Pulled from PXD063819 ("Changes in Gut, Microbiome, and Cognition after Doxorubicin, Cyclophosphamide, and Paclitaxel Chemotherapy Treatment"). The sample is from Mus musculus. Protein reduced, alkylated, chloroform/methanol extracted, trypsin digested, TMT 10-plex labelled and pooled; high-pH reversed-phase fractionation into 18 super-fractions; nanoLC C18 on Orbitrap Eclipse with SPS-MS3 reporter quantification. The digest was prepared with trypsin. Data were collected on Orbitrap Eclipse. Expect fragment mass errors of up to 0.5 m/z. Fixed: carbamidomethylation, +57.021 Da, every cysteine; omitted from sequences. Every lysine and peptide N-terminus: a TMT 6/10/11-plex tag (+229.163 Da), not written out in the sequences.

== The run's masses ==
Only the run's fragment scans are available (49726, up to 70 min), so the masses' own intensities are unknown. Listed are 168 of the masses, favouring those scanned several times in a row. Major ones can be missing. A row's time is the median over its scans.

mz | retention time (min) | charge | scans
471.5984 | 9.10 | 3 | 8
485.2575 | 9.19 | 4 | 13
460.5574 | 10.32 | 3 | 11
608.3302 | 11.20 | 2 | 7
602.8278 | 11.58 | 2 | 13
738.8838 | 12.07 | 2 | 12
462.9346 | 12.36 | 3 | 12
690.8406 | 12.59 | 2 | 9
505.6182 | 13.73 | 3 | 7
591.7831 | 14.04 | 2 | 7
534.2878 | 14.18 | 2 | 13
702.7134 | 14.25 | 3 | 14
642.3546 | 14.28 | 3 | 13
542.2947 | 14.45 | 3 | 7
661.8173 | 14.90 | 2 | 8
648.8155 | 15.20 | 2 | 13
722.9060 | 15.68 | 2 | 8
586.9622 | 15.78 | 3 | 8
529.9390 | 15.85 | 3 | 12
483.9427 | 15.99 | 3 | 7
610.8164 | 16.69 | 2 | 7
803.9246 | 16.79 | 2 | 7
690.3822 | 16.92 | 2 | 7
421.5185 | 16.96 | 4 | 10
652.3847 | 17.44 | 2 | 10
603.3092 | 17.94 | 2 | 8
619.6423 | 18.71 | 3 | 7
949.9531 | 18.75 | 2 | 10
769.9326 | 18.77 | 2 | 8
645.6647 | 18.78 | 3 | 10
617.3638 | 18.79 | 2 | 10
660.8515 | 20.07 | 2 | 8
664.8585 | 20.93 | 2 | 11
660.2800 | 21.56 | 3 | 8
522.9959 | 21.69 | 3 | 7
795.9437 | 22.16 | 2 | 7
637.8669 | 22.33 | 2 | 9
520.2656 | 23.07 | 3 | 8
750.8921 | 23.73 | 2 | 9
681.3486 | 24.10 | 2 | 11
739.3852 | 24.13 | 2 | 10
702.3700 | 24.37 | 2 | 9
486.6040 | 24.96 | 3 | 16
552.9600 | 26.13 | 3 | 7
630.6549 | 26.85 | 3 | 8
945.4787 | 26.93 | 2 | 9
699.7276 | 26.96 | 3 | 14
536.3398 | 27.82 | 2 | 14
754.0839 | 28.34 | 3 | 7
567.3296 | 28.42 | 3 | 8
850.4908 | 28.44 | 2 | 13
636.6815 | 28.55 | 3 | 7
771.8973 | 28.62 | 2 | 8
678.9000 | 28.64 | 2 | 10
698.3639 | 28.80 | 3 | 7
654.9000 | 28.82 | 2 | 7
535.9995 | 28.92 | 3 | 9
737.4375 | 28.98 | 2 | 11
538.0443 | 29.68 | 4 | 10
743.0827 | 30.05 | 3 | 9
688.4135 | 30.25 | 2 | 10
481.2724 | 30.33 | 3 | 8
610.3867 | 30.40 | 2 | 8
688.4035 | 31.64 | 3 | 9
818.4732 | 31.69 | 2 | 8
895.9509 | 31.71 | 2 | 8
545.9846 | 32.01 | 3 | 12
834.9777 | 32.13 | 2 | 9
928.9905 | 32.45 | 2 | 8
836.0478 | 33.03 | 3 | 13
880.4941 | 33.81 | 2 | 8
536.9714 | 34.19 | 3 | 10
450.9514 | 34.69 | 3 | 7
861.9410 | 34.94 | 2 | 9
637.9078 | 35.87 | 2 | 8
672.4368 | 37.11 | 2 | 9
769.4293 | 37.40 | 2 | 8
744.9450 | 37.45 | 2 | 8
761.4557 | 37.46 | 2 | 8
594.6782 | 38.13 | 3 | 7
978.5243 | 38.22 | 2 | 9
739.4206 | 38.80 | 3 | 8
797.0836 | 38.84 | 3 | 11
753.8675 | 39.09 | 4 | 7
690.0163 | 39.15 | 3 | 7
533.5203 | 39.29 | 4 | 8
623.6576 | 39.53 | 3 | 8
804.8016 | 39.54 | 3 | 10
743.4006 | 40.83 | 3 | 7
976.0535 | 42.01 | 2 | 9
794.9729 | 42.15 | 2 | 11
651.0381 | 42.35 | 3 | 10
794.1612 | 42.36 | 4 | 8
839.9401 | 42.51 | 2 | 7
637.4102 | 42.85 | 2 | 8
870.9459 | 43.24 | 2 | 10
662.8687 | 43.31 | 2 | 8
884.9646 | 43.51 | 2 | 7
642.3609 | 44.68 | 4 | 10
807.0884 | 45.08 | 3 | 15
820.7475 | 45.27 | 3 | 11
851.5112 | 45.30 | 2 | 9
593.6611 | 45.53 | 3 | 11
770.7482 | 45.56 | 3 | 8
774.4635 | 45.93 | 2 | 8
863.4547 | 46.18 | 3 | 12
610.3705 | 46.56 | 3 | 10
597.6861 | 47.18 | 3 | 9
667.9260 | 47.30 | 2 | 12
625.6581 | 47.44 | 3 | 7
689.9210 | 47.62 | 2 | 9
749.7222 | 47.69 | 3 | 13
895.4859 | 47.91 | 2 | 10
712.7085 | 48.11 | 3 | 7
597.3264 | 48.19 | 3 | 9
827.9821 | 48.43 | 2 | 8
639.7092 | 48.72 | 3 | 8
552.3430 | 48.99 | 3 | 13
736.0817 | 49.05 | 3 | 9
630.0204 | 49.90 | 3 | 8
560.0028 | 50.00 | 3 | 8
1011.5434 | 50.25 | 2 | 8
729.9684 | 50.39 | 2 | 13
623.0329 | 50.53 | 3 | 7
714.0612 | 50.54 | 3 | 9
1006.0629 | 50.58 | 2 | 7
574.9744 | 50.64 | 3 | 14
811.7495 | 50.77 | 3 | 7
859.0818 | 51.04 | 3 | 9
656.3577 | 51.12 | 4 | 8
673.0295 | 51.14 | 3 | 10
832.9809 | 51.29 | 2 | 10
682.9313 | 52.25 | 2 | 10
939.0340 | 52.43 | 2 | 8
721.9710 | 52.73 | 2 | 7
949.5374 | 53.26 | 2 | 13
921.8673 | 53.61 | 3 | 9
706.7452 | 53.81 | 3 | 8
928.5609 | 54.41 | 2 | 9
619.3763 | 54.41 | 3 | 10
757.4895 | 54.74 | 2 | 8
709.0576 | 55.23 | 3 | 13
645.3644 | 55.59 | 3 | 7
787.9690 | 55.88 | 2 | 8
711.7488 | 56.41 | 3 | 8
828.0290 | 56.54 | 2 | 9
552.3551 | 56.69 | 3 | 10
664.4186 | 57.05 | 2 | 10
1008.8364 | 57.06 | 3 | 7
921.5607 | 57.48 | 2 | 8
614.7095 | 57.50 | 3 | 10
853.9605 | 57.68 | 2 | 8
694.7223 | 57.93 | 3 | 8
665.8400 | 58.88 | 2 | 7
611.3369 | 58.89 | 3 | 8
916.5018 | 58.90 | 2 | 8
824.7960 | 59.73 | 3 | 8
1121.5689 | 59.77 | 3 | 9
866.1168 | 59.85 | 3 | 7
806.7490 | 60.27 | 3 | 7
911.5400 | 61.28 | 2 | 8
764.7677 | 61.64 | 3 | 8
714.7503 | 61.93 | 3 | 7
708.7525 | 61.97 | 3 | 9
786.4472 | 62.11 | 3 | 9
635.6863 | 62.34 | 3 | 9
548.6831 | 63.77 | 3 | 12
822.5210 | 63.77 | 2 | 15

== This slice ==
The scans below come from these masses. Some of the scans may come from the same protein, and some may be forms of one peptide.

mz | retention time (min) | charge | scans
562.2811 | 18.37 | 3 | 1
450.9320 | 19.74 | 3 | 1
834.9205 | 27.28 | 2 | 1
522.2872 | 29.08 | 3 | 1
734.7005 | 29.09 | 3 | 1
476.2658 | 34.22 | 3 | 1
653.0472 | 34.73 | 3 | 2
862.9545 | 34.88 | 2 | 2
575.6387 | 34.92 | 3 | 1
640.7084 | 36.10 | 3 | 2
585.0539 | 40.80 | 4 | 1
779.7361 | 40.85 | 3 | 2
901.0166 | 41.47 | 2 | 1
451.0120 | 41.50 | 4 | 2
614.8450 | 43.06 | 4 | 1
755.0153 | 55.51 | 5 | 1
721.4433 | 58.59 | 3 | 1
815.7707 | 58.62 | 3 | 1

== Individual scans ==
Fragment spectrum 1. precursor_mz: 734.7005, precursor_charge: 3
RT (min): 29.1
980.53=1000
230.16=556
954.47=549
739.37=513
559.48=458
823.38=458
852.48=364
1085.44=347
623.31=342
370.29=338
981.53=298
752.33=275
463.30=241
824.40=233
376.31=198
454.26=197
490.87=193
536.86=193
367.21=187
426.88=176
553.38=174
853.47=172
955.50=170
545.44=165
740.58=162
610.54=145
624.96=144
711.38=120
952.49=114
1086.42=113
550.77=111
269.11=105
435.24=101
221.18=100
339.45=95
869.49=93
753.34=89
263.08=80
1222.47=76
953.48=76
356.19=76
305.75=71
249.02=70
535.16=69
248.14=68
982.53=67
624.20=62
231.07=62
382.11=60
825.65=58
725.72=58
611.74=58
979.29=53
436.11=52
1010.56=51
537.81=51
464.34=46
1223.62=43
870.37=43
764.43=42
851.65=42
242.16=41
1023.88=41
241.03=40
Assignments: y1 +K (376.31) | y2 +S (463.30) | y3 +C (623.31) | y4 +E (752.33) | y5 +A (823.38) | y6 +M (954.47) | y7 +M (1085.44) | y8 +H (1222.47) | b1 +H (367.21) | b2 +S (454.26) | b3 +V (553.38) | b4^2+ +G (305.75) | b5 +E (739.37) | b5^2+ (370.29) | b6 +L (852.48) | b6^2+ (426.88) | b7 +Q (980.53) | b7^2+ (490.87) | b8^2+ +H (559.48) | b9^2+ +M (624.96) | a5 (711.38) | y2 isotope (464.34) | y3 isotope (624.20) | y4 isotope (753.34) | y5 isotope (824.40) | b6 isotope (853.47) | y6 isotope (955.50) | b7 isotope (981.53) | y7 isotope (1086.42) | y8 isotope (1223.62)
Sequence: HSVGELQHMMAECSK
How sure: 0.99
Not ruled out: n/a
From: Carnitine O-palmitoyltransferase 2, mitochondrial (Cpt2, P52825)

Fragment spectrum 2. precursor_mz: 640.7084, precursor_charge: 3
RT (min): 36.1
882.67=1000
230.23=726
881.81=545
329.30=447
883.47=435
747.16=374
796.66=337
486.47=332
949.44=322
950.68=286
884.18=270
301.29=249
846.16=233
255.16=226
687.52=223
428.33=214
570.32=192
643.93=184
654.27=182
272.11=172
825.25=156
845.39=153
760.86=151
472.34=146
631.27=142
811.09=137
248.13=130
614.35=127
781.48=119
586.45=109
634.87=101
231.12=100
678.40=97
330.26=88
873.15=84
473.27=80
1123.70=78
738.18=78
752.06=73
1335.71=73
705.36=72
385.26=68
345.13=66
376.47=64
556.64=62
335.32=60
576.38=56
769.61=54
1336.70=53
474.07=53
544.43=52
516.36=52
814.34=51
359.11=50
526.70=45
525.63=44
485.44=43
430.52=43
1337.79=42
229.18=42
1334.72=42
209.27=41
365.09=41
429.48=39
Assignments: y2 +PR (272.11) | y6 (781.48) | y8 +PA (949.44) | y9^2+ +K (654.27) | y11^2+ +GE (747.16) | y12^2+ +V (796.66) | b1 +V (329.30) | b2 +V (428.33) | b3 +G (485.44) | b4 +E (614.35) | b5^2+ +K (486.47) | b7^2+ +PA (570.32) | b8^2+ +F (643.93) | b9^2+ +S (687.52) | b10^2+ +F (760.86) | b11^2+ +Q (825.25) | y2-NH3 (255.16) | b9-H2O^2+ (678.40) | b10-H2O^2+ (752.06) | a1 (301.29) | a4 (586.45) | b2 isotope (429.48)
Sequence: VVGEKPAFSFQPR
How sure: 0.99
Not ruled out: n/a
From: Serine--tRNA ligase, mitochondrial (Sars2, Q9JJL8)

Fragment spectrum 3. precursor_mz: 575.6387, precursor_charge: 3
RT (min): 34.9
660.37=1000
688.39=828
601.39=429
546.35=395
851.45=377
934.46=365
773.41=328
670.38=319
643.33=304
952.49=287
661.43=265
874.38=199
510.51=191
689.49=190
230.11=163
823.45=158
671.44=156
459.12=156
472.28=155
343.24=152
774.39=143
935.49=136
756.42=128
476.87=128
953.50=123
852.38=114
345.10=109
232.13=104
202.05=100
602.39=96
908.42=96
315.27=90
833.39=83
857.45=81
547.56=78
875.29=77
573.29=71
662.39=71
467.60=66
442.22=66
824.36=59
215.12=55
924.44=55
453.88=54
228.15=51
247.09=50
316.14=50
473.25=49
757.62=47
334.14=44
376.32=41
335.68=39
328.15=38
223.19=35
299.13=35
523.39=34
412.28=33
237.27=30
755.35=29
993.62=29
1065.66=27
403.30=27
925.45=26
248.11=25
Assignments: y2 +GR (232.13) | y3 +L (345.10) | y4^2+ +N (230.11) | y5 +S (546.35) | y6 +N (660.37) | y7 +L (773.41) | y8 +T (874.38) | b1 +I (343.24) | b2 +E (472.28) | b3 +E (601.39) | b4 +S (688.39) | b5 +Y (851.45) | b6 +T (952.49) | b6^2+ (476.87) | b7 +L (1065.66) | y2-NH3 (215.12) | y4-NH3 (442.22) | y6-NH3 (643.33) | y7-NH3 (756.42) | y8-NH3 (857.45) | y9-H2O^2+ (510.51) | b4-H2O (670.38) | b5-H2O (833.39) | b6-H2O (934.46) | a1 (315.27) | a3 (573.29) | a5 (823.45) | b2 isotope (473.25) | b3 isotope (602.39) | y6 isotope (661.43) | b4-H2O isotope (671.44) | b4 isotope (689.49) | y7-NH3 isotope (757.62) | y7 isotope (774.39) | b5 isotope (852.38) | y8 isotope (875.29) | b6-H2O isotope (935.49) | b6 isotope (953.50)
Sequence: IEESYTLNSNLGR
How sure: 0.99
Not ruled out: n/a
From: Leukocyte elastase inhibitor A (Serpinb1a, Q9D154)

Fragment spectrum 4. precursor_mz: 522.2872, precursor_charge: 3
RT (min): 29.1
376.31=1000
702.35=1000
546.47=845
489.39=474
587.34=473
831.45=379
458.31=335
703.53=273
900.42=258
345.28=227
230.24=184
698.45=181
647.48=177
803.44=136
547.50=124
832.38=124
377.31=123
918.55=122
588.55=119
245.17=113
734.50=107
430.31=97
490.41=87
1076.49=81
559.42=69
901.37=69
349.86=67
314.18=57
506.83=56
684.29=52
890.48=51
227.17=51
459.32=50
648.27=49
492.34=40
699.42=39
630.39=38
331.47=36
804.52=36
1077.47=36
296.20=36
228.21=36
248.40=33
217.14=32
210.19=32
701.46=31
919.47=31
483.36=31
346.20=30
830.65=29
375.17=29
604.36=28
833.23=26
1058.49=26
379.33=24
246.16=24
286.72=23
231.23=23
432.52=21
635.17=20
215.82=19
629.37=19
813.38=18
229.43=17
Assignments: y1 +K (376.31) | y2 +L (489.39) | y2^2+ (245.17) | y3 +G (546.47) | y4 +T (647.48) | y5 +S (734.50) | y6^2+ +E (432.52) | b1 +D (345.28) | b2 +I (458.31) | b3 +E (587.34) | b4 +D (702.35) | b5 +E (831.45) | b6 +S (918.55) | b8 +TG (1076.49) | b4-H2O (684.29) | b5-H2O (813.38) | b6-H2O (900.42) | b8-H2O (1058.49) | a2 (430.31) | a3 (559.42) | a5 (803.44) | y1 isotope (377.31) | b2 isotope (459.32) | y2 isotope (490.41) | y3 isotope (547.50) | b4 isotope (703.53) | b5 isotope (832.38) | b6-H2O isotope (901.37) | b6 isotope (919.47) | b8 isotope (1077.47)
Sequence: DIEDESTGLK
How sure: 0.99
Not ruled out: n/a
From: Leukocyte elastase inhibitor A (Serpinb1a, Q9D154) (or a close relative)

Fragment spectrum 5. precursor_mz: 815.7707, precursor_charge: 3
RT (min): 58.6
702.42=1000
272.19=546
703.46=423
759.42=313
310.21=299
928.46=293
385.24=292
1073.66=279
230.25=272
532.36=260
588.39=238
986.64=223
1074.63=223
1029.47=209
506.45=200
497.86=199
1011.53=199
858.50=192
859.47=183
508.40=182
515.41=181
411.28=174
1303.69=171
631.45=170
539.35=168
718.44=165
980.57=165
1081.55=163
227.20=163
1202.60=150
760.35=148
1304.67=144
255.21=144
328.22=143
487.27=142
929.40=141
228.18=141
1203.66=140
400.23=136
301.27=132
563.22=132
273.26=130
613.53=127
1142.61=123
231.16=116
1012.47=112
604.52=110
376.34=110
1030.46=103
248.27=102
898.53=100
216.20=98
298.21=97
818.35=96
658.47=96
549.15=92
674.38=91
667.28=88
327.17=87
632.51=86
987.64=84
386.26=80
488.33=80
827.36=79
Assignments: y2 +PR (272.19) | y3 +L (385.24) | y4 +F (532.36) | y5 +V (631.45) | y6 +Q (759.42) | y7 +V (858.50) | y8 +Q (986.64) | y9 +S (1073.66) | y10 +E (1202.60) | y11 +T (1303.69) | b1 +A (301.27) | b2 +W (487.27) | b3 +T (588.39) | b4 +N (702.42) | b6 +PE (928.46) | b7 +T (1029.47) | b8 +L (1142.61) | y2-NH3 (255.21) | b7-H2O (1011.53) | a4 (674.38) | b7^2+ or y4-NH3 (515.41) | y3 isotope (386.26) | y5 isotope (632.51) | b4 isotope (703.46) | y6 isotope (760.35) | b6 isotope (929.40) | y8 isotope (987.64) | b7 isotope (1030.46) | y9 isotope (1074.63) | y10 isotope (1203.66) | y11 isotope (1304.67)
Sequence: AWTNPETLTESQVQVFLPR
How sure: 0.99
Not ruled out: n/a
From: Serpin B8 (Serpinb8, O08800)

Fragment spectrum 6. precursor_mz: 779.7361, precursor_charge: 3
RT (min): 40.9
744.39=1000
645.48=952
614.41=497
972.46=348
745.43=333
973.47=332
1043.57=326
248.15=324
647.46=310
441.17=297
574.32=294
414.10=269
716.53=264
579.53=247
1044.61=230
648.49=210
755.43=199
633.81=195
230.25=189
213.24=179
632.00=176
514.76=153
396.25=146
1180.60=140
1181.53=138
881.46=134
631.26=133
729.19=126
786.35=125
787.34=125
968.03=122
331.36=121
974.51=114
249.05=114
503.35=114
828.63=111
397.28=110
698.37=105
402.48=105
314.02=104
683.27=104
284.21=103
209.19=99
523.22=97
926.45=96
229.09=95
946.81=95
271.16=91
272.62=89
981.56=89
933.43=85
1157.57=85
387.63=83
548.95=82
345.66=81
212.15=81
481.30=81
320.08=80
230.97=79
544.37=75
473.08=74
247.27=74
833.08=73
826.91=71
Assignments: y6 (614.41) | y8 +GD (786.35) | y9 +W (972.46) | y10 +A (1043.57) | y11 +H (1180.60) | y13^2+ +FE (729.19) | b3 +DGT (503.35) | b4 +A (574.32) | b5 +A (645.48) | b6 +V (744.39) | b7 +H (881.46) | b8^2+ +F (514.76) | b9 +E (1157.57) | b9^2+ (579.53) | b11^2+ +HA (683.27) | y2-NH3 (271.16) | b6 isotope (745.43) | y10 isotope (1044.61)
Sequence: DGTAAVHFEHAWGDGVAVLR
How sure: 0.99
Not ruled out: n/a
From: Carnitine O-palmitoyltransferase 2, mitochondrial (Cpt2, P52825)

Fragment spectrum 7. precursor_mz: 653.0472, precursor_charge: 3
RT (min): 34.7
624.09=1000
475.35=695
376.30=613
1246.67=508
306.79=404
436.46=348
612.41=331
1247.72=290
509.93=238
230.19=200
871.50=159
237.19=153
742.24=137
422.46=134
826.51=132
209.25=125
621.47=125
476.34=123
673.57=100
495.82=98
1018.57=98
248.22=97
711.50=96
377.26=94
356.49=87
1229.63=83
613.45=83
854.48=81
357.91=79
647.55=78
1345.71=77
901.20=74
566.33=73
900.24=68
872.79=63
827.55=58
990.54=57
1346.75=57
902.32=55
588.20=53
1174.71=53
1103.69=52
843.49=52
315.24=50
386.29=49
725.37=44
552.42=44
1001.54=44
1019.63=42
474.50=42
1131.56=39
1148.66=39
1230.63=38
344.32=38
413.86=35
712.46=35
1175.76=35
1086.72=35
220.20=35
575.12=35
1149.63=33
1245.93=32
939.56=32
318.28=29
Assignments: y1 +K (376.30) | y2 +V (475.35) | y3 +H (612.41) | y3^2+ (306.79) | y4 +V (711.50) | y4^2+ (356.49) | y5 +D (826.51) | y5^2+ (413.86) | y6 +I (939.56) | y7 +F (1086.72) | b1 +R (386.29) | b3^2+ +EN (315.24) | b5 +LE (871.50) | b5^2+ (436.46) | b6 +F (1018.57) | b6^2+ (509.93) | b7 +I (1131.56) | b7^2+ (566.33) | b8 +D (1246.67) | b8^2+ (624.09) | b9 +V (1345.71) | b9^2+ (673.57) | b10^2+ +H (742.24) | b4-NH3 (725.37) | b5-NH3 (854.48) | b6-NH3 (1001.54) | b8-NH3 (1229.63) | a5 (843.49) | y1 isotope (377.26) | y2 isotope (476.34) | y3 isotope (613.45) | y4 isotope (712.46) | y5 isotope (827.55) | b6 isotope (1019.63) | b8-NH3 isotope (1230.63) | b8 isotope (1247.72) | b9 isotope (1346.75)
Sequence: RENLEFIDVHVK
How sure: 0.99
Not ruled out: n/a
From: Leukocyte elastase inhibitor A (Serpinb1a, Q9D154)

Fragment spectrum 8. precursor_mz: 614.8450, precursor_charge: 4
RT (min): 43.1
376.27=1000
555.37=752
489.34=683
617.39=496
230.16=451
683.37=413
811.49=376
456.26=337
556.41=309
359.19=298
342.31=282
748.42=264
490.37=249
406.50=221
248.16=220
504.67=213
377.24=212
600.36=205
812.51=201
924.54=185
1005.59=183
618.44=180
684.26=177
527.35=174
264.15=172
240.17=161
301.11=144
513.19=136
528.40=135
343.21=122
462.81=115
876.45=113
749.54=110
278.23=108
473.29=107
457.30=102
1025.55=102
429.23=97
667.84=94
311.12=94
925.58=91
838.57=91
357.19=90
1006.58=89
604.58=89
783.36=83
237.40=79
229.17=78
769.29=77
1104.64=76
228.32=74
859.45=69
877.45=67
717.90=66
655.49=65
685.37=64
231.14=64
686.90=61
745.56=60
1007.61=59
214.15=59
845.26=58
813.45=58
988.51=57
Assignments: y1 +K (376.27) | y2 +L (489.34) | y3 +Q (617.39) | y4 +M (748.42) | y5 +Q (876.45) | y6 +E (1005.59) | y7 +V (1104.64) | b1 +E (359.19) | b2 +P (456.26) | b3 +V (555.37) | b4 +Q (683.37) | b5 +Q (811.49) | b6 +L (924.54) | b7 +T (1025.55) | y3-NH3 (600.36) | y5-NH3 (859.45) | y6-NH3 (988.51) | b10-H2O^2+ (667.84) | a3 (527.35) | a4 (655.49) | y1 isotope (377.24) | b2 isotope (457.30) | y2 isotope (490.37) | b3 isotope (556.41) | y3 isotope (618.44) | b4 isotope (684.26) | y4 isotope (749.54) | b5 isotope (812.51) | y5 isotope (877.45) | b6 isotope (925.58) | y6 isotope (1006.58)
Sequence: EPVQQLTQAQVEQMQLK
How sure: 0.99
Not ruled out: n/a
From: Spermidine synthase (Srm, Q64674)

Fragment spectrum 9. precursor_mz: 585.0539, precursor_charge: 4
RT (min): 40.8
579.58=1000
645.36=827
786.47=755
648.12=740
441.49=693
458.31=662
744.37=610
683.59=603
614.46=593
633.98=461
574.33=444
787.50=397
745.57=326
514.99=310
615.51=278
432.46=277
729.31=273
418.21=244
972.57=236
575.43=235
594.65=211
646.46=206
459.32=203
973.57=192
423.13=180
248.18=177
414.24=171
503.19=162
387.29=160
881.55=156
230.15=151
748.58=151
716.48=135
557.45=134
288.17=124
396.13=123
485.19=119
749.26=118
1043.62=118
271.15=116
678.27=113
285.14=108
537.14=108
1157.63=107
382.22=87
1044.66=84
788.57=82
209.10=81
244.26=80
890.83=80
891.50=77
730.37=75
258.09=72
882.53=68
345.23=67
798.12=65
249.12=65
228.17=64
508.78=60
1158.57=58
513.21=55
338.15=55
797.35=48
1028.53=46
The same neutral mass as scan 6, at another charge and at about the same time. Shared peaks include scan 6's b8^2+, b9, b9^2+, b11^2+, y6, y8, y9 and y10.
Assignments: y2 +LR (288.17) | y3 +V (387.29) | y4 +A (458.31) | y5 +V (557.45) | y6 +G (614.46) | y8 +GD (786.47) | y9 +W (972.57) | y10 +A (1043.62) | y14^2+ (797.35) | b1 +D (345.23) | b3 +GT (503.19) | b4 +A (574.33) | b5 +A (645.36) | b6 +V (744.37) | b7 +H (881.55) | b7^2+ (441.49) | b8 +F (1028.53) | b8^2+ (514.99) | b9 +E (1157.63) | b9^2+ (579.58) | b10^2+ +H (648.12) | b11^2+ +A (683.59) | b13^3+ +WG (537.14) | b15^2+ +DG (890.83) | y2-NH3 (271.15) | y10-H2O^2+ (513.21) | b3-H2O (485.19) | a6 (716.48) | b10^3+ or b7-H2O^2+ (432.46) | y7 or y13^2+ (729.31) | y4 isotope (459.32) | y6 isotope (615.51) | b5 isotope (646.46) | b6 isotope (745.57) | y8 isotope (787.50) | y10 isotope (1044.66) | b9 isotope (1158.57)
Sequence: DGTAAVHFEHAWGDGVAVLR
How sure: 0.99
Not ruled out: n/a
From: Carnitine O-palmitoyltransferase 2, mitochondrial (Cpt2, P52825)

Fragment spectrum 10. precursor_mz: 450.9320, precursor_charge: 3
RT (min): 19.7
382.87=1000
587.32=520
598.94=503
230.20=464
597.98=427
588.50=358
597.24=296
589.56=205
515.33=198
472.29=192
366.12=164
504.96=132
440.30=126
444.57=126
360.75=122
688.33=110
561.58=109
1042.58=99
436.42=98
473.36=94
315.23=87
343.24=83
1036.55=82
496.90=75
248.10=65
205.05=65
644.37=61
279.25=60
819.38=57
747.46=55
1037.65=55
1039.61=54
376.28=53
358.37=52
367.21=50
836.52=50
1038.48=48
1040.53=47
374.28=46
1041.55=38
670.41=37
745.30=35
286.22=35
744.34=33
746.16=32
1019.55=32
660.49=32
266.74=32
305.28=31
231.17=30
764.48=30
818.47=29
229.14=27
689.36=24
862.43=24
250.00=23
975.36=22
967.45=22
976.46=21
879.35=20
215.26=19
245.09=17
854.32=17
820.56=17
Assignments: y4 (764.48) | y4^2+ (382.87) | y5 +D (879.35) | y5^2+ (440.30) | y6^2+ +E (504.96) | b1 +L (343.24) | b2 +E (472.29) | b3 +D (587.32) | b4 +T (688.33) | b5 +M (819.38) | y2-NH3 (515.33) | a1 (315.23) | b4 isotope (689.36) | b5 isotope (820.56)
Sequence: LEDTMKR
How sure: 0.99
Not ruled out: n/a
From: Carnitine O-palmitoyltransferase 2, mitochondrial (Cpt2, P52825)

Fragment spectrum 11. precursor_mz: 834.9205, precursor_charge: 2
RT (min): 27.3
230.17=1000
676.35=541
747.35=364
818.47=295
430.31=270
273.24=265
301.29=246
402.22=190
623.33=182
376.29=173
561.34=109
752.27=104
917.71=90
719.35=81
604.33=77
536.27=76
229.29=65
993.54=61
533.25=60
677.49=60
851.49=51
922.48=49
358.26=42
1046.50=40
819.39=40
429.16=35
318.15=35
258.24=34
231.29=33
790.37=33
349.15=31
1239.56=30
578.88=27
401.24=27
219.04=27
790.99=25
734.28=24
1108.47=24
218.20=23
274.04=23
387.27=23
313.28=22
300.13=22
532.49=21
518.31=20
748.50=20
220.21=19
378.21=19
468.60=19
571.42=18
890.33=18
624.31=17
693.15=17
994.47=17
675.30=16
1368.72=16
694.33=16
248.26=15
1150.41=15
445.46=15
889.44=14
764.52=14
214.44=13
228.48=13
Assignments: y1 +K (376.29) | y2 +C (536.27) | y3 +S (623.33) | y4 +E (752.27) | y5 +V (851.49) | y6 +A (922.48) | y7 +A (993.54) | y8 +D (1108.47) | y9 +M (1239.56) | b1 +A (301.29) | b2 +E (430.31) | b3 +M (561.34) | b4 +D (676.35) | b5 +A (747.35) | b6 +A (818.47) | b8 +VE (1046.50) | y1-H2O (358.26) | y2-H2O (518.31) | a1 (273.24) | a2 (402.22) | a3 (533.25) | a5 (719.35) | a6 (790.37) | y3 isotope (624.31) | b4 isotope (677.49) | b5 isotope (748.50) | b6 isotope (819.39) | y7 isotope (994.47)
Sequence: AEMDAAVESCK
How sure: 0.99
Not ruled out: n/a
From: Methylmalonate-semialdehyde/malonate-semialdehyde dehydrogenase [acylating], mitochondrial (Aldh6a1, Q9EQ20)

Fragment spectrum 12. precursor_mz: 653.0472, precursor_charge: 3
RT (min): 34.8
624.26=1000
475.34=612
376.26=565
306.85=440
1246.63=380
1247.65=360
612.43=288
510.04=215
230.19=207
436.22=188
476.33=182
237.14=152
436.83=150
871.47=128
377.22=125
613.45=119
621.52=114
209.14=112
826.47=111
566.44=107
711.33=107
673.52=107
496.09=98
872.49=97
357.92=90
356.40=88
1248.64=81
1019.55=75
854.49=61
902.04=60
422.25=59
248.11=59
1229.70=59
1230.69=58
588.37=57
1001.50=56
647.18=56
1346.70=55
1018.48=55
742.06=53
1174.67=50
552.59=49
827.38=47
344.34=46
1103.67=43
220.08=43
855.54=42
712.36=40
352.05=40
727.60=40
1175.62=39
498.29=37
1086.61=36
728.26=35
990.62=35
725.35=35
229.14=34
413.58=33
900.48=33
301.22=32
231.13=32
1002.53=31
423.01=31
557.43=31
The same precursor as scan 7 and at about the same time. Shared peaks include scan 7's y1, y2, y3, y3^2+, y4, y4^2+, y5 and y7.
Assignments: y1 +K (376.26) | y2 +V (475.34) | y3 +H (612.43) | y3^2+ (306.85) | y4 +V (711.33) | y4^2+ (356.40) | y5 +D (826.47) | y7 +FI (1086.61) | b5 (871.47) | b5^2+ (436.22) | b6 +F (1018.48) | b6^2+ (510.04) | b7^2+ +I (566.44) | b8 +D (1246.63) | b8^2+ (624.26) | b9^2+ +V (673.52) | b10^2+ +H (742.06) | b2-NH3 (498.29) | b4-NH3 (725.35) | b5-NH3 (854.49) | b6-NH3 (1001.50) | b7-H2O^2+ (557.43) | y1 isotope (377.22) | y2 isotope (476.33) | y3 isotope (613.45) | y4 isotope (712.36) | y5 isotope (827.38) | b5-NH3 isotope (855.54) | b6-NH3 isotope (1002.53) | b8 isotope (1247.65)
Sequence: RENLEFIDVHVK
How sure: 0.99
Not ruled out: n/a
From: Leukocyte elastase inhibitor A (Serpinb1a, Q9D154)

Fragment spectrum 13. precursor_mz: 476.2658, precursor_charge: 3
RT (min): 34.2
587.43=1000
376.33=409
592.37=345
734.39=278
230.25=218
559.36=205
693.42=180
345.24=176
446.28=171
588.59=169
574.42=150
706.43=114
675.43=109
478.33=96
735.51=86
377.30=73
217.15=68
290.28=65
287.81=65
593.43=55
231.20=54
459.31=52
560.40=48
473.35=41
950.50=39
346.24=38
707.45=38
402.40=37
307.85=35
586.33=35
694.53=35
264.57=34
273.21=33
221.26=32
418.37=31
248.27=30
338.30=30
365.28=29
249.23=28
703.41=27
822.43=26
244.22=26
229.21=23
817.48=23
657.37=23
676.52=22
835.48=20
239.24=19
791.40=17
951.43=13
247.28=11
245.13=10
Assignments: y1 +K (376.33) | y3 +DT (592.37) | y4 +T (693.42) | b1 +D (345.24) | b3 +EL (587.43) | b4 +F (734.39) | b5 +T (835.48) | b5^2+ (418.37) | b6 +D (950.50) | y2-H2O (459.31) | y3-H2O (574.42) | y4-H2O (675.43) | b5-H2O (817.48) | a2 (446.28) | a3 (559.36) | a4 (706.43) | y1 isotope (377.30) | b3 isotope (588.59) | y3 isotope (593.43) | y4-H2O isotope (676.52) | y4 isotope (694.53) | b4 isotope (735.51) | b6 isotope (951.43)
Sequence: DELFTDTK
How sure: 0.99
Not ruled out: n/a
From: Carnitine O-palmitoyltransferase 2, mitochondrial (Cpt2, P52825)

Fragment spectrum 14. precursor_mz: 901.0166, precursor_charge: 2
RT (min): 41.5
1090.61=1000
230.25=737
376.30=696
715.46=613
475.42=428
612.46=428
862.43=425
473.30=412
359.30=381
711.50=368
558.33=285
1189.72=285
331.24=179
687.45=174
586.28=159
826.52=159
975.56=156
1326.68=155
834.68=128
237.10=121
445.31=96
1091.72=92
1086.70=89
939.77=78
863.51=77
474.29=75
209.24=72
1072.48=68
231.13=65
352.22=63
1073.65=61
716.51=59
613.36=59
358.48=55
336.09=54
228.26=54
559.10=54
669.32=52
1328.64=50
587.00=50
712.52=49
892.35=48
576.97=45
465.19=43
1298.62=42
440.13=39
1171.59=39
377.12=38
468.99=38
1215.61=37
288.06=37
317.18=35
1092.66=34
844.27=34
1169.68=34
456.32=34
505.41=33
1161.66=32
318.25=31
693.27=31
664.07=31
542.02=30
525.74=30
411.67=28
Compared with scan 7, this peptide measures about 156.10 Da lighter. The peaks in common include scan 7's y1, y2, y3, y4, y5, y6 and y7. Shifted by that mass: that scan's b5 to 715.46 (b4 here), b6 to 862.43 (b5 here), b7 to 975.56 (b6 here), b8 to 1090.61 (b7 here), b9 to 1189.72 (b8 here).
Assignments: y1 +K (376.30) | y2 +V (475.42) | y3 +H (612.46) | y4 +V (711.50) | y5 +D (826.52) | y6 +I (939.77) | y7 +F (1086.70) | b1 +E (359.30) | b2 +N (473.30) | b3 +L (586.28) | b4 +E (715.46) | b5 +F (862.43) | b6 +I (975.56) | b7 +D (1090.61) | b8 +V (1189.72) | b9 +H (1326.68) | b2-NH3 (456.32) | b8-H2O (1171.59) | a1 (331.24) | a2 (445.31) | a3 (558.33) | a4 (687.45) | a8 (1161.66) | y1 isotope (377.12) | b2 isotope (474.29) | y3 isotope (613.36) | y4 isotope (712.52) | b4 isotope (716.51) | b5 isotope (863.51) | b7 isotope (1091.72)
Sequence: ENLEFIDVHVK
How sure: 0.99
Not ruled out: n/a
From: Leukocyte elastase inhibitor A (Serpinb1a, Q9D154)

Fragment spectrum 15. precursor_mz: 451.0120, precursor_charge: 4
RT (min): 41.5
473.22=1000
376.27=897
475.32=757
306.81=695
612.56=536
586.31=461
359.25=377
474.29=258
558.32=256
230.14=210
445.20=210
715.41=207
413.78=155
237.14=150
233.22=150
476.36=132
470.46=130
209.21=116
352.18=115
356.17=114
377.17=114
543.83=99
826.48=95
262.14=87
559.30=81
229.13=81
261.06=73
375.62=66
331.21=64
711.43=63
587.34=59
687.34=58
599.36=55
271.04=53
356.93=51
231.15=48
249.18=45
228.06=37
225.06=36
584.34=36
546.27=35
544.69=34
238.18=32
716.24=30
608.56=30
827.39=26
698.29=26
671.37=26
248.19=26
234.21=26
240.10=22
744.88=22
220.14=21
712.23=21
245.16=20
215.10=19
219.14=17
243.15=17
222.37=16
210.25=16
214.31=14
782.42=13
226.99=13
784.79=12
Same neutral mass as scan 14, at another charge and at about the same time. The peaks in common include that scan's b2, b3, b4, y1, y2, y3, y4 and y5.
Assignments: y1 +K (376.27) | y2 +V (475.32) | y3 +H (612.56) | y3^2+ (306.81) | y4 +V (711.43) | y5 +D (826.48) | y5^2+ (413.78) | y6^2+ +I (470.46) | y7^2+ +F (543.83) | y8^2+ +E (608.56) | b1 +E (359.25) | b2 +N (473.22) | b2^2+ (237.14) | b3 +L (586.31) | b4 +E (715.41) | a1 (331.21) | a2 (445.20) | a3 (558.32) | a4 (687.34) | y1 isotope (377.17) | b2 isotope (474.29) | y2 isotope (476.36) | b3 isotope (587.34) | b4 isotope (716.24) | y5 isotope (827.39)
Sequence: ENLEFIDVHVK
How sure: 0.99
Not ruled out: n/a
From: Leukocyte elastase inhibitor A (Serpinb1a, Q9D154)

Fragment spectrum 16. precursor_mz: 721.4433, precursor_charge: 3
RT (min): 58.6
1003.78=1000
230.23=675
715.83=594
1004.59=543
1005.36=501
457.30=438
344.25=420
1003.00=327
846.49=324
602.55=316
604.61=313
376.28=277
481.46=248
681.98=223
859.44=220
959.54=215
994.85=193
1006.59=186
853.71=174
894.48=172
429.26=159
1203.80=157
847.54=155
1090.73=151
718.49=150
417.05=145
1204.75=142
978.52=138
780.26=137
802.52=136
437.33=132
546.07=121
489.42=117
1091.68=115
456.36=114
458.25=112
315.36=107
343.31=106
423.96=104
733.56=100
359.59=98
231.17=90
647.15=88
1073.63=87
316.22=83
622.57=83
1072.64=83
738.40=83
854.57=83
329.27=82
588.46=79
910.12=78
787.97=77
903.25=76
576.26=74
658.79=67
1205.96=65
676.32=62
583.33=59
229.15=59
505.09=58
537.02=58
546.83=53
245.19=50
Assignments: y1 +K (376.28) | y2 +K (733.56) | y3^2+ +V (417.05) | y4^2+ +E (481.46) | y5 +E (1090.73) | y5^2+ (546.07) | y6 +I (1203.80) | y6^2+ (602.55) | y7^2+ +I (658.79) | y9^2+ +NQ (780.26) | y10^2+ +F (853.71) | y11^2+ +I (910.12) | b1 +N (344.25) | b2 +I (457.30) | b2^2+ (229.15) | b4 +FN (718.49) | b5 +Q (846.49) | b6 +I (959.54) | b7 +I (1072.64) | b11^2+ (894.48) | a2 (429.26) | a3 (576.26) | b2 isotope (458.25) | b5 isotope (847.54) | y5 isotope (1091.68) | y6 isotope (1204.75)
Sequence: NIFNQIIEEVKK
How sure: 0.99
Not ruled out: n/a
From: GTPase, IMAP family member 7 (Gimap7, Q8R379)

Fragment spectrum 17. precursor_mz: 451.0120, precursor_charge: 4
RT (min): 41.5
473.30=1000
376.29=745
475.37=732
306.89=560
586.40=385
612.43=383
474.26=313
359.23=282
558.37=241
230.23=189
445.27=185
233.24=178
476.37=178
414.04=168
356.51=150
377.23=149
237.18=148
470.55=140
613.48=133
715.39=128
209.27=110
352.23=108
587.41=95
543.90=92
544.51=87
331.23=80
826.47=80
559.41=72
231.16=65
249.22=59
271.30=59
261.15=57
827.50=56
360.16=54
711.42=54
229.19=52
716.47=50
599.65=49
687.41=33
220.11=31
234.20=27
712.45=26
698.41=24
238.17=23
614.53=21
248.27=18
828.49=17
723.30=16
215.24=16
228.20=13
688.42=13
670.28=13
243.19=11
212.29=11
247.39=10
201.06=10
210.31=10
The same precursor as scan 15 and at about the same time. Shared peaks include that scan's y2, y3, y3^2+, y4, y5, y5^2+, y6^2+ and y7^2+.
Assignments: y1 +K (376.29) | y2 +V (475.37) | y3 +H (612.43) | y3^2+ (306.89) | y4 +V (711.42) | y4^2+ (356.51) | y5 +D (826.47) | y5^2+ (414.04) | y6^2+ +I (470.55) | y7^2+ +F (543.90) | b1 +E (359.23) | b2 +N (473.30) | b2^2+ (237.18) | b3 +L (586.40) | b4 +E (715.39) | b4-NH3 (698.41) | a1 (331.23) | a2 (445.27) | a3 (558.37) | a4 (687.41) | b1 isotope (360.16) | y1 isotope (377.23) | b2 isotope (474.26) | y2 isotope (476.37) | b3 isotope (587.41) | y3 isotope (613.48) | y4 isotope (712.45) | b4 isotope (716.47)
Sequence: ENLEFIDVHVK
How sure: 0.99
Not ruled out: n/a
From: Leukocyte elastase inhibitor A (Serpinb1a, Q9D154)

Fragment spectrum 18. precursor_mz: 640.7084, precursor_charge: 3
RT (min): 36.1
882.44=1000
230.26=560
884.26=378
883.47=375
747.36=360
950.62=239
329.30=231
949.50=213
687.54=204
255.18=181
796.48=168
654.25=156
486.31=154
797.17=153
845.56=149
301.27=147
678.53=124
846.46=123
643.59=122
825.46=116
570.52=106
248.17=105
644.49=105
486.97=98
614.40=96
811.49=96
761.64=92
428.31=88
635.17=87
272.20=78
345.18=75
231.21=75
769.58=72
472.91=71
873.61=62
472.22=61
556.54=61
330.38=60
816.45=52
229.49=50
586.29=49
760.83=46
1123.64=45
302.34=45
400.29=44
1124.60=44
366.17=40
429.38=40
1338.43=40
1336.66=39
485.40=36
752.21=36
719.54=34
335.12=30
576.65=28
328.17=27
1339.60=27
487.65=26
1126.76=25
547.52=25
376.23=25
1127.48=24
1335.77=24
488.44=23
Same precursor as scan 2 and at about the same time. Shared peaks include that scan's b7^2+, b9^2+, b11^2+, y2, y8, y9^2+, y11^2+ and y12^2+.
Assignments: y2 +PR (272.20) | y8 (949.50) | y9^2+ +K (654.25) | y11^2+ +GE (747.36) | y12^2+ +V (796.48) | b1 +V (329.30) | b2 +V (428.31) | b3 +G (485.40) | b4 +E (614.40) | b5^2+ +K (486.31) | b7^2+ +PA (570.52) | b9^2+ +FS (687.54) | b11^2+ +FQ (825.46) | b12^2+ +P (873.61) | y2-NH3 (255.18) | b9-H2O^2+ (678.53) | a1 (301.27)
Sequence: VVGEKPAFSFQPR
How sure: 0.99
Not ruled out: n/a
From: Serine--tRNA ligase, mitochondrial (Sars2, Q9JJL8)

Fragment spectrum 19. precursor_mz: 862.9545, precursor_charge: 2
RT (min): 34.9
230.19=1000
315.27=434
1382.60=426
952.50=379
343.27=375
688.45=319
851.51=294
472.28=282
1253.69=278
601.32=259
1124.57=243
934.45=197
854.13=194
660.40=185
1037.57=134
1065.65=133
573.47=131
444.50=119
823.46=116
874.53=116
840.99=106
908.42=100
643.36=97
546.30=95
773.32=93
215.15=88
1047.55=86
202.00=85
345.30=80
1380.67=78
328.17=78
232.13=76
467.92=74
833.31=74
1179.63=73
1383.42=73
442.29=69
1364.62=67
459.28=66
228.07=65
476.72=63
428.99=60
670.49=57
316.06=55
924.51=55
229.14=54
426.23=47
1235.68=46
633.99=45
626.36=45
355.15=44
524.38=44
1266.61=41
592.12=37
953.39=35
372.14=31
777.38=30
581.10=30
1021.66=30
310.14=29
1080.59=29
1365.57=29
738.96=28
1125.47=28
The same neutral mass as scan 3, in a different charge state and at about the same time. Recurring here: that scan's b6, b7, y2, y3, y5, y6, y7 and y8.
Assignments: y2 +GR (232.13) | y3 +L (345.30) | y4 +N (459.28) | y5 +S (546.30) | y6 +N (660.40) | y7 +L (773.32) | y8 +T (874.53) | y9 +Y (1037.57) | y10 +S (1124.57) | y11 +E (1253.69) | y12 +E (1382.60) | b1 +I (343.27) | b2 +E (472.28) | b3 +E (601.32) | b4 +S (688.45) | b5 +Y (851.51) | b6 +T (952.50) | b7 +L (1065.65) | b8 +N (1179.63) | b9 +S (1266.61) | b10 +N (1380.67) | y2-NH3 (215.15) | y3-NH3 (328.17) | y4-NH3 (442.29) | y6-NH3 (643.36) | y11-H2O (1235.68) | y12-H2O (1364.62) | b4-H2O (670.49) | b5-H2O (833.31) | b6-H2O (934.45) | b7-H2O (1047.55) | a1 (315.27) | a3 (573.47) | a5 (823.46) | a6 (924.51) | p-H2O^2+ (854.13) | b6 isotope (953.39) | y10 isotope (1125.47) | y12 isotope (1383.42)
Sequence: IEESYTLNSNLGR
How sure: 0.99
Not ruled out: n/a
From: Leukocyte elastase inhibitor A (Serpinb1a, Q9D154)

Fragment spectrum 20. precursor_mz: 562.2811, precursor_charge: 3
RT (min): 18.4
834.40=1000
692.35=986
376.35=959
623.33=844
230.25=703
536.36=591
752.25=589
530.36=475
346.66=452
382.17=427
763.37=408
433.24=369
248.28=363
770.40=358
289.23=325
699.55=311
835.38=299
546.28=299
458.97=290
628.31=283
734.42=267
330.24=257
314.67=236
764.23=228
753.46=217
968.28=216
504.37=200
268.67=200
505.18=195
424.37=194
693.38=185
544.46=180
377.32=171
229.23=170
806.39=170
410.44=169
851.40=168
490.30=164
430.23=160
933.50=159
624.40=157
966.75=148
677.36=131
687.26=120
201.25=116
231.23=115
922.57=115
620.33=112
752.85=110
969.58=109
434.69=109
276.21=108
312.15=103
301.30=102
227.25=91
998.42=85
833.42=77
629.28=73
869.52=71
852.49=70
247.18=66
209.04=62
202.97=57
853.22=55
Compared with scan 11, the neutral mass is about 16.00 Da heavier. Shared peaks include scan 11's b1, b2, y1, y2, y3, y4, y5 and y6. Shifted by that mass: scan 11's b4 to 692.35, b5 to 763.37, b6 to 834.40.
Assignments: y1 +K (376.35) | y2 +C (536.36) | y2^2+ (268.67) | y3 +S (623.33) | y3^2+ (312.15) | y4 +E (752.25) | y5 +V (851.40) | y6 +A (922.57) | y9^2+ +M[Oxidation]DA (628.31) | b1 +A (301.30) | b2 +E (430.23) | b4 +M[Oxidation]D (692.35) | b5 +A (763.37) | b5^2+ (382.17) | b6 +A (834.40) | b7 +V (933.50) | y4-H2O (734.42) | y5-H2O (833.42) | y1 isotope (377.32) | y3 isotope (624.40) | b4 isotope (693.38) | b5 isotope (764.23) | b6 isotope (835.38) | y5 isotope (852.49)
Sequence: AEM[Oxidation]DAAVESCK
How sure: 0.99
Not ruled out: n/a
From: Methylmalonate-semialdehyde/malonate-semialdehyde dehydrogenase [acylating], mitochondrial (Aldh6a1, Q9EQ20)

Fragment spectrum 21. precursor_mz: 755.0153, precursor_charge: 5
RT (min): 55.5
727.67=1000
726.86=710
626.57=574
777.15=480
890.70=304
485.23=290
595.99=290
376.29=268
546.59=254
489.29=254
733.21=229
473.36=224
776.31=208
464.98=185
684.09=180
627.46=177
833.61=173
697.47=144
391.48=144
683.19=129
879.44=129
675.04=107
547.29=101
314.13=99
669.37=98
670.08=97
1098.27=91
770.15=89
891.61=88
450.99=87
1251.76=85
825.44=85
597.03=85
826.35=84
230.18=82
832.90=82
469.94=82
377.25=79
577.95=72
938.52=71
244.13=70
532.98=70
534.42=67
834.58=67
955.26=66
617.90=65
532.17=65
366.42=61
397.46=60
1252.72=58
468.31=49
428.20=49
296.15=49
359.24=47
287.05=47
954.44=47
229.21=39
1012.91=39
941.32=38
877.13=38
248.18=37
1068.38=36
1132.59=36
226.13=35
Assignments: y1 +K (376.29) | y2 +L (489.29) | y3 +H (626.57) | y4 +A (697.47) | y5 +Q (825.44) | y6 +I (938.52) | y6^2+ (469.94) | y7^2+ +E (534.42) | y9 +PS (1251.76) | y11^2+ +VN (733.21) | b3^2+ +KGH (391.48) | b4^2+ +F (464.98) | b5^2+ +Y (546.59) | b6^2+ +V (595.99) | b8^2+ +FD (726.86) | b9^2+ +V (776.31) | b10^2+ +L (832.90) | b11^2+ +D (890.70) | b12^2+ +Q (954.44) | b16^3+ (770.15) | y1-NH3 (359.24) | b7^2+ or b13-H2O^3+ (669.37) | y1 isotope (377.25) | y9 isotope (1252.72)
Sequence: KGHFYVFDVLDQDGNIVNPSEIQAHLK
How sure: 0.99
Not ruled out: n/a
From: Carnitine O-palmitoyltransferase 2, mitochondrial (Cpt2, P52825)

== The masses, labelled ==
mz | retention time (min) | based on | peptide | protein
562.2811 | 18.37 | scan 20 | AEM[Oxidation]DAAVESCK | Aldh6a1
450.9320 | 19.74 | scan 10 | LEDTMKR | Cpt2
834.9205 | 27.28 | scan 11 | AEMDAAVESCK | Aldh6a1
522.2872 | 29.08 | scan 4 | DIEDESTGLK | Serpinb1a (or a close relative)
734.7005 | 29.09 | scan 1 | HSVGELQHMMAECSK | Cpt2
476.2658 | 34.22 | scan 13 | DELFTDTK | Cpt2
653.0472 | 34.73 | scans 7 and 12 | RENLEFIDVHVK | Serpinb1a
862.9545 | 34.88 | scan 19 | IEESYTLNSNLGR | Serpinb1a
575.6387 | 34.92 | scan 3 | IEESYTLNSNLGR | Serpinb1a
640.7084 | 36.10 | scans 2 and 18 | VVGEKPAFSFQPR | Sars2
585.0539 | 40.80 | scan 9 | DGTAAVHFEHAWGDGVAVLR | Cpt2
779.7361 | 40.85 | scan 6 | DGTAAVHFEHAWGDGVAVLR | Cpt2
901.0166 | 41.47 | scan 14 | ENLEFIDVHVK | Serpinb1a
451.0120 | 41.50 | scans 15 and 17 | ENLEFIDVHVK | Serpinb1a
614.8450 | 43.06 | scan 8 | EPVQQLTQAQVEQMQLK | Srm
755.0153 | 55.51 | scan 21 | KGHFYVFDVLDQDGNIVNPSEIQAHLK | Cpt2
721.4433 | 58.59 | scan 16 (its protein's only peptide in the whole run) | NIFNQIIEEVKK | Gimap7 (rests on one peptide)
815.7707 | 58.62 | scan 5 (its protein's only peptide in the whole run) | AWTNPETLTESQVQVFLPR | Serpinb8 (rests on one peptide)

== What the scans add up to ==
- Scans 1, 6, 9, 10, 13 and 21: 5 peptides of Carnitine O-palmitoyltransferase 2, mitochondrial (Cpt2, P52825). These scans cover residues 57-63, 232-239, 248-274, 363-382 and 523-537 of its 658 residues.
- Scans 3, 4, 7, 12, 14, 15, 17 and 19: 4 peptides of Leukocyte elastase inhibitor A (Serpinb1a, Q9D154). These scans cover residues 235-244, 261-272 and 278-290 of its 379 residues. 1 of the peptides could also come from a close relative.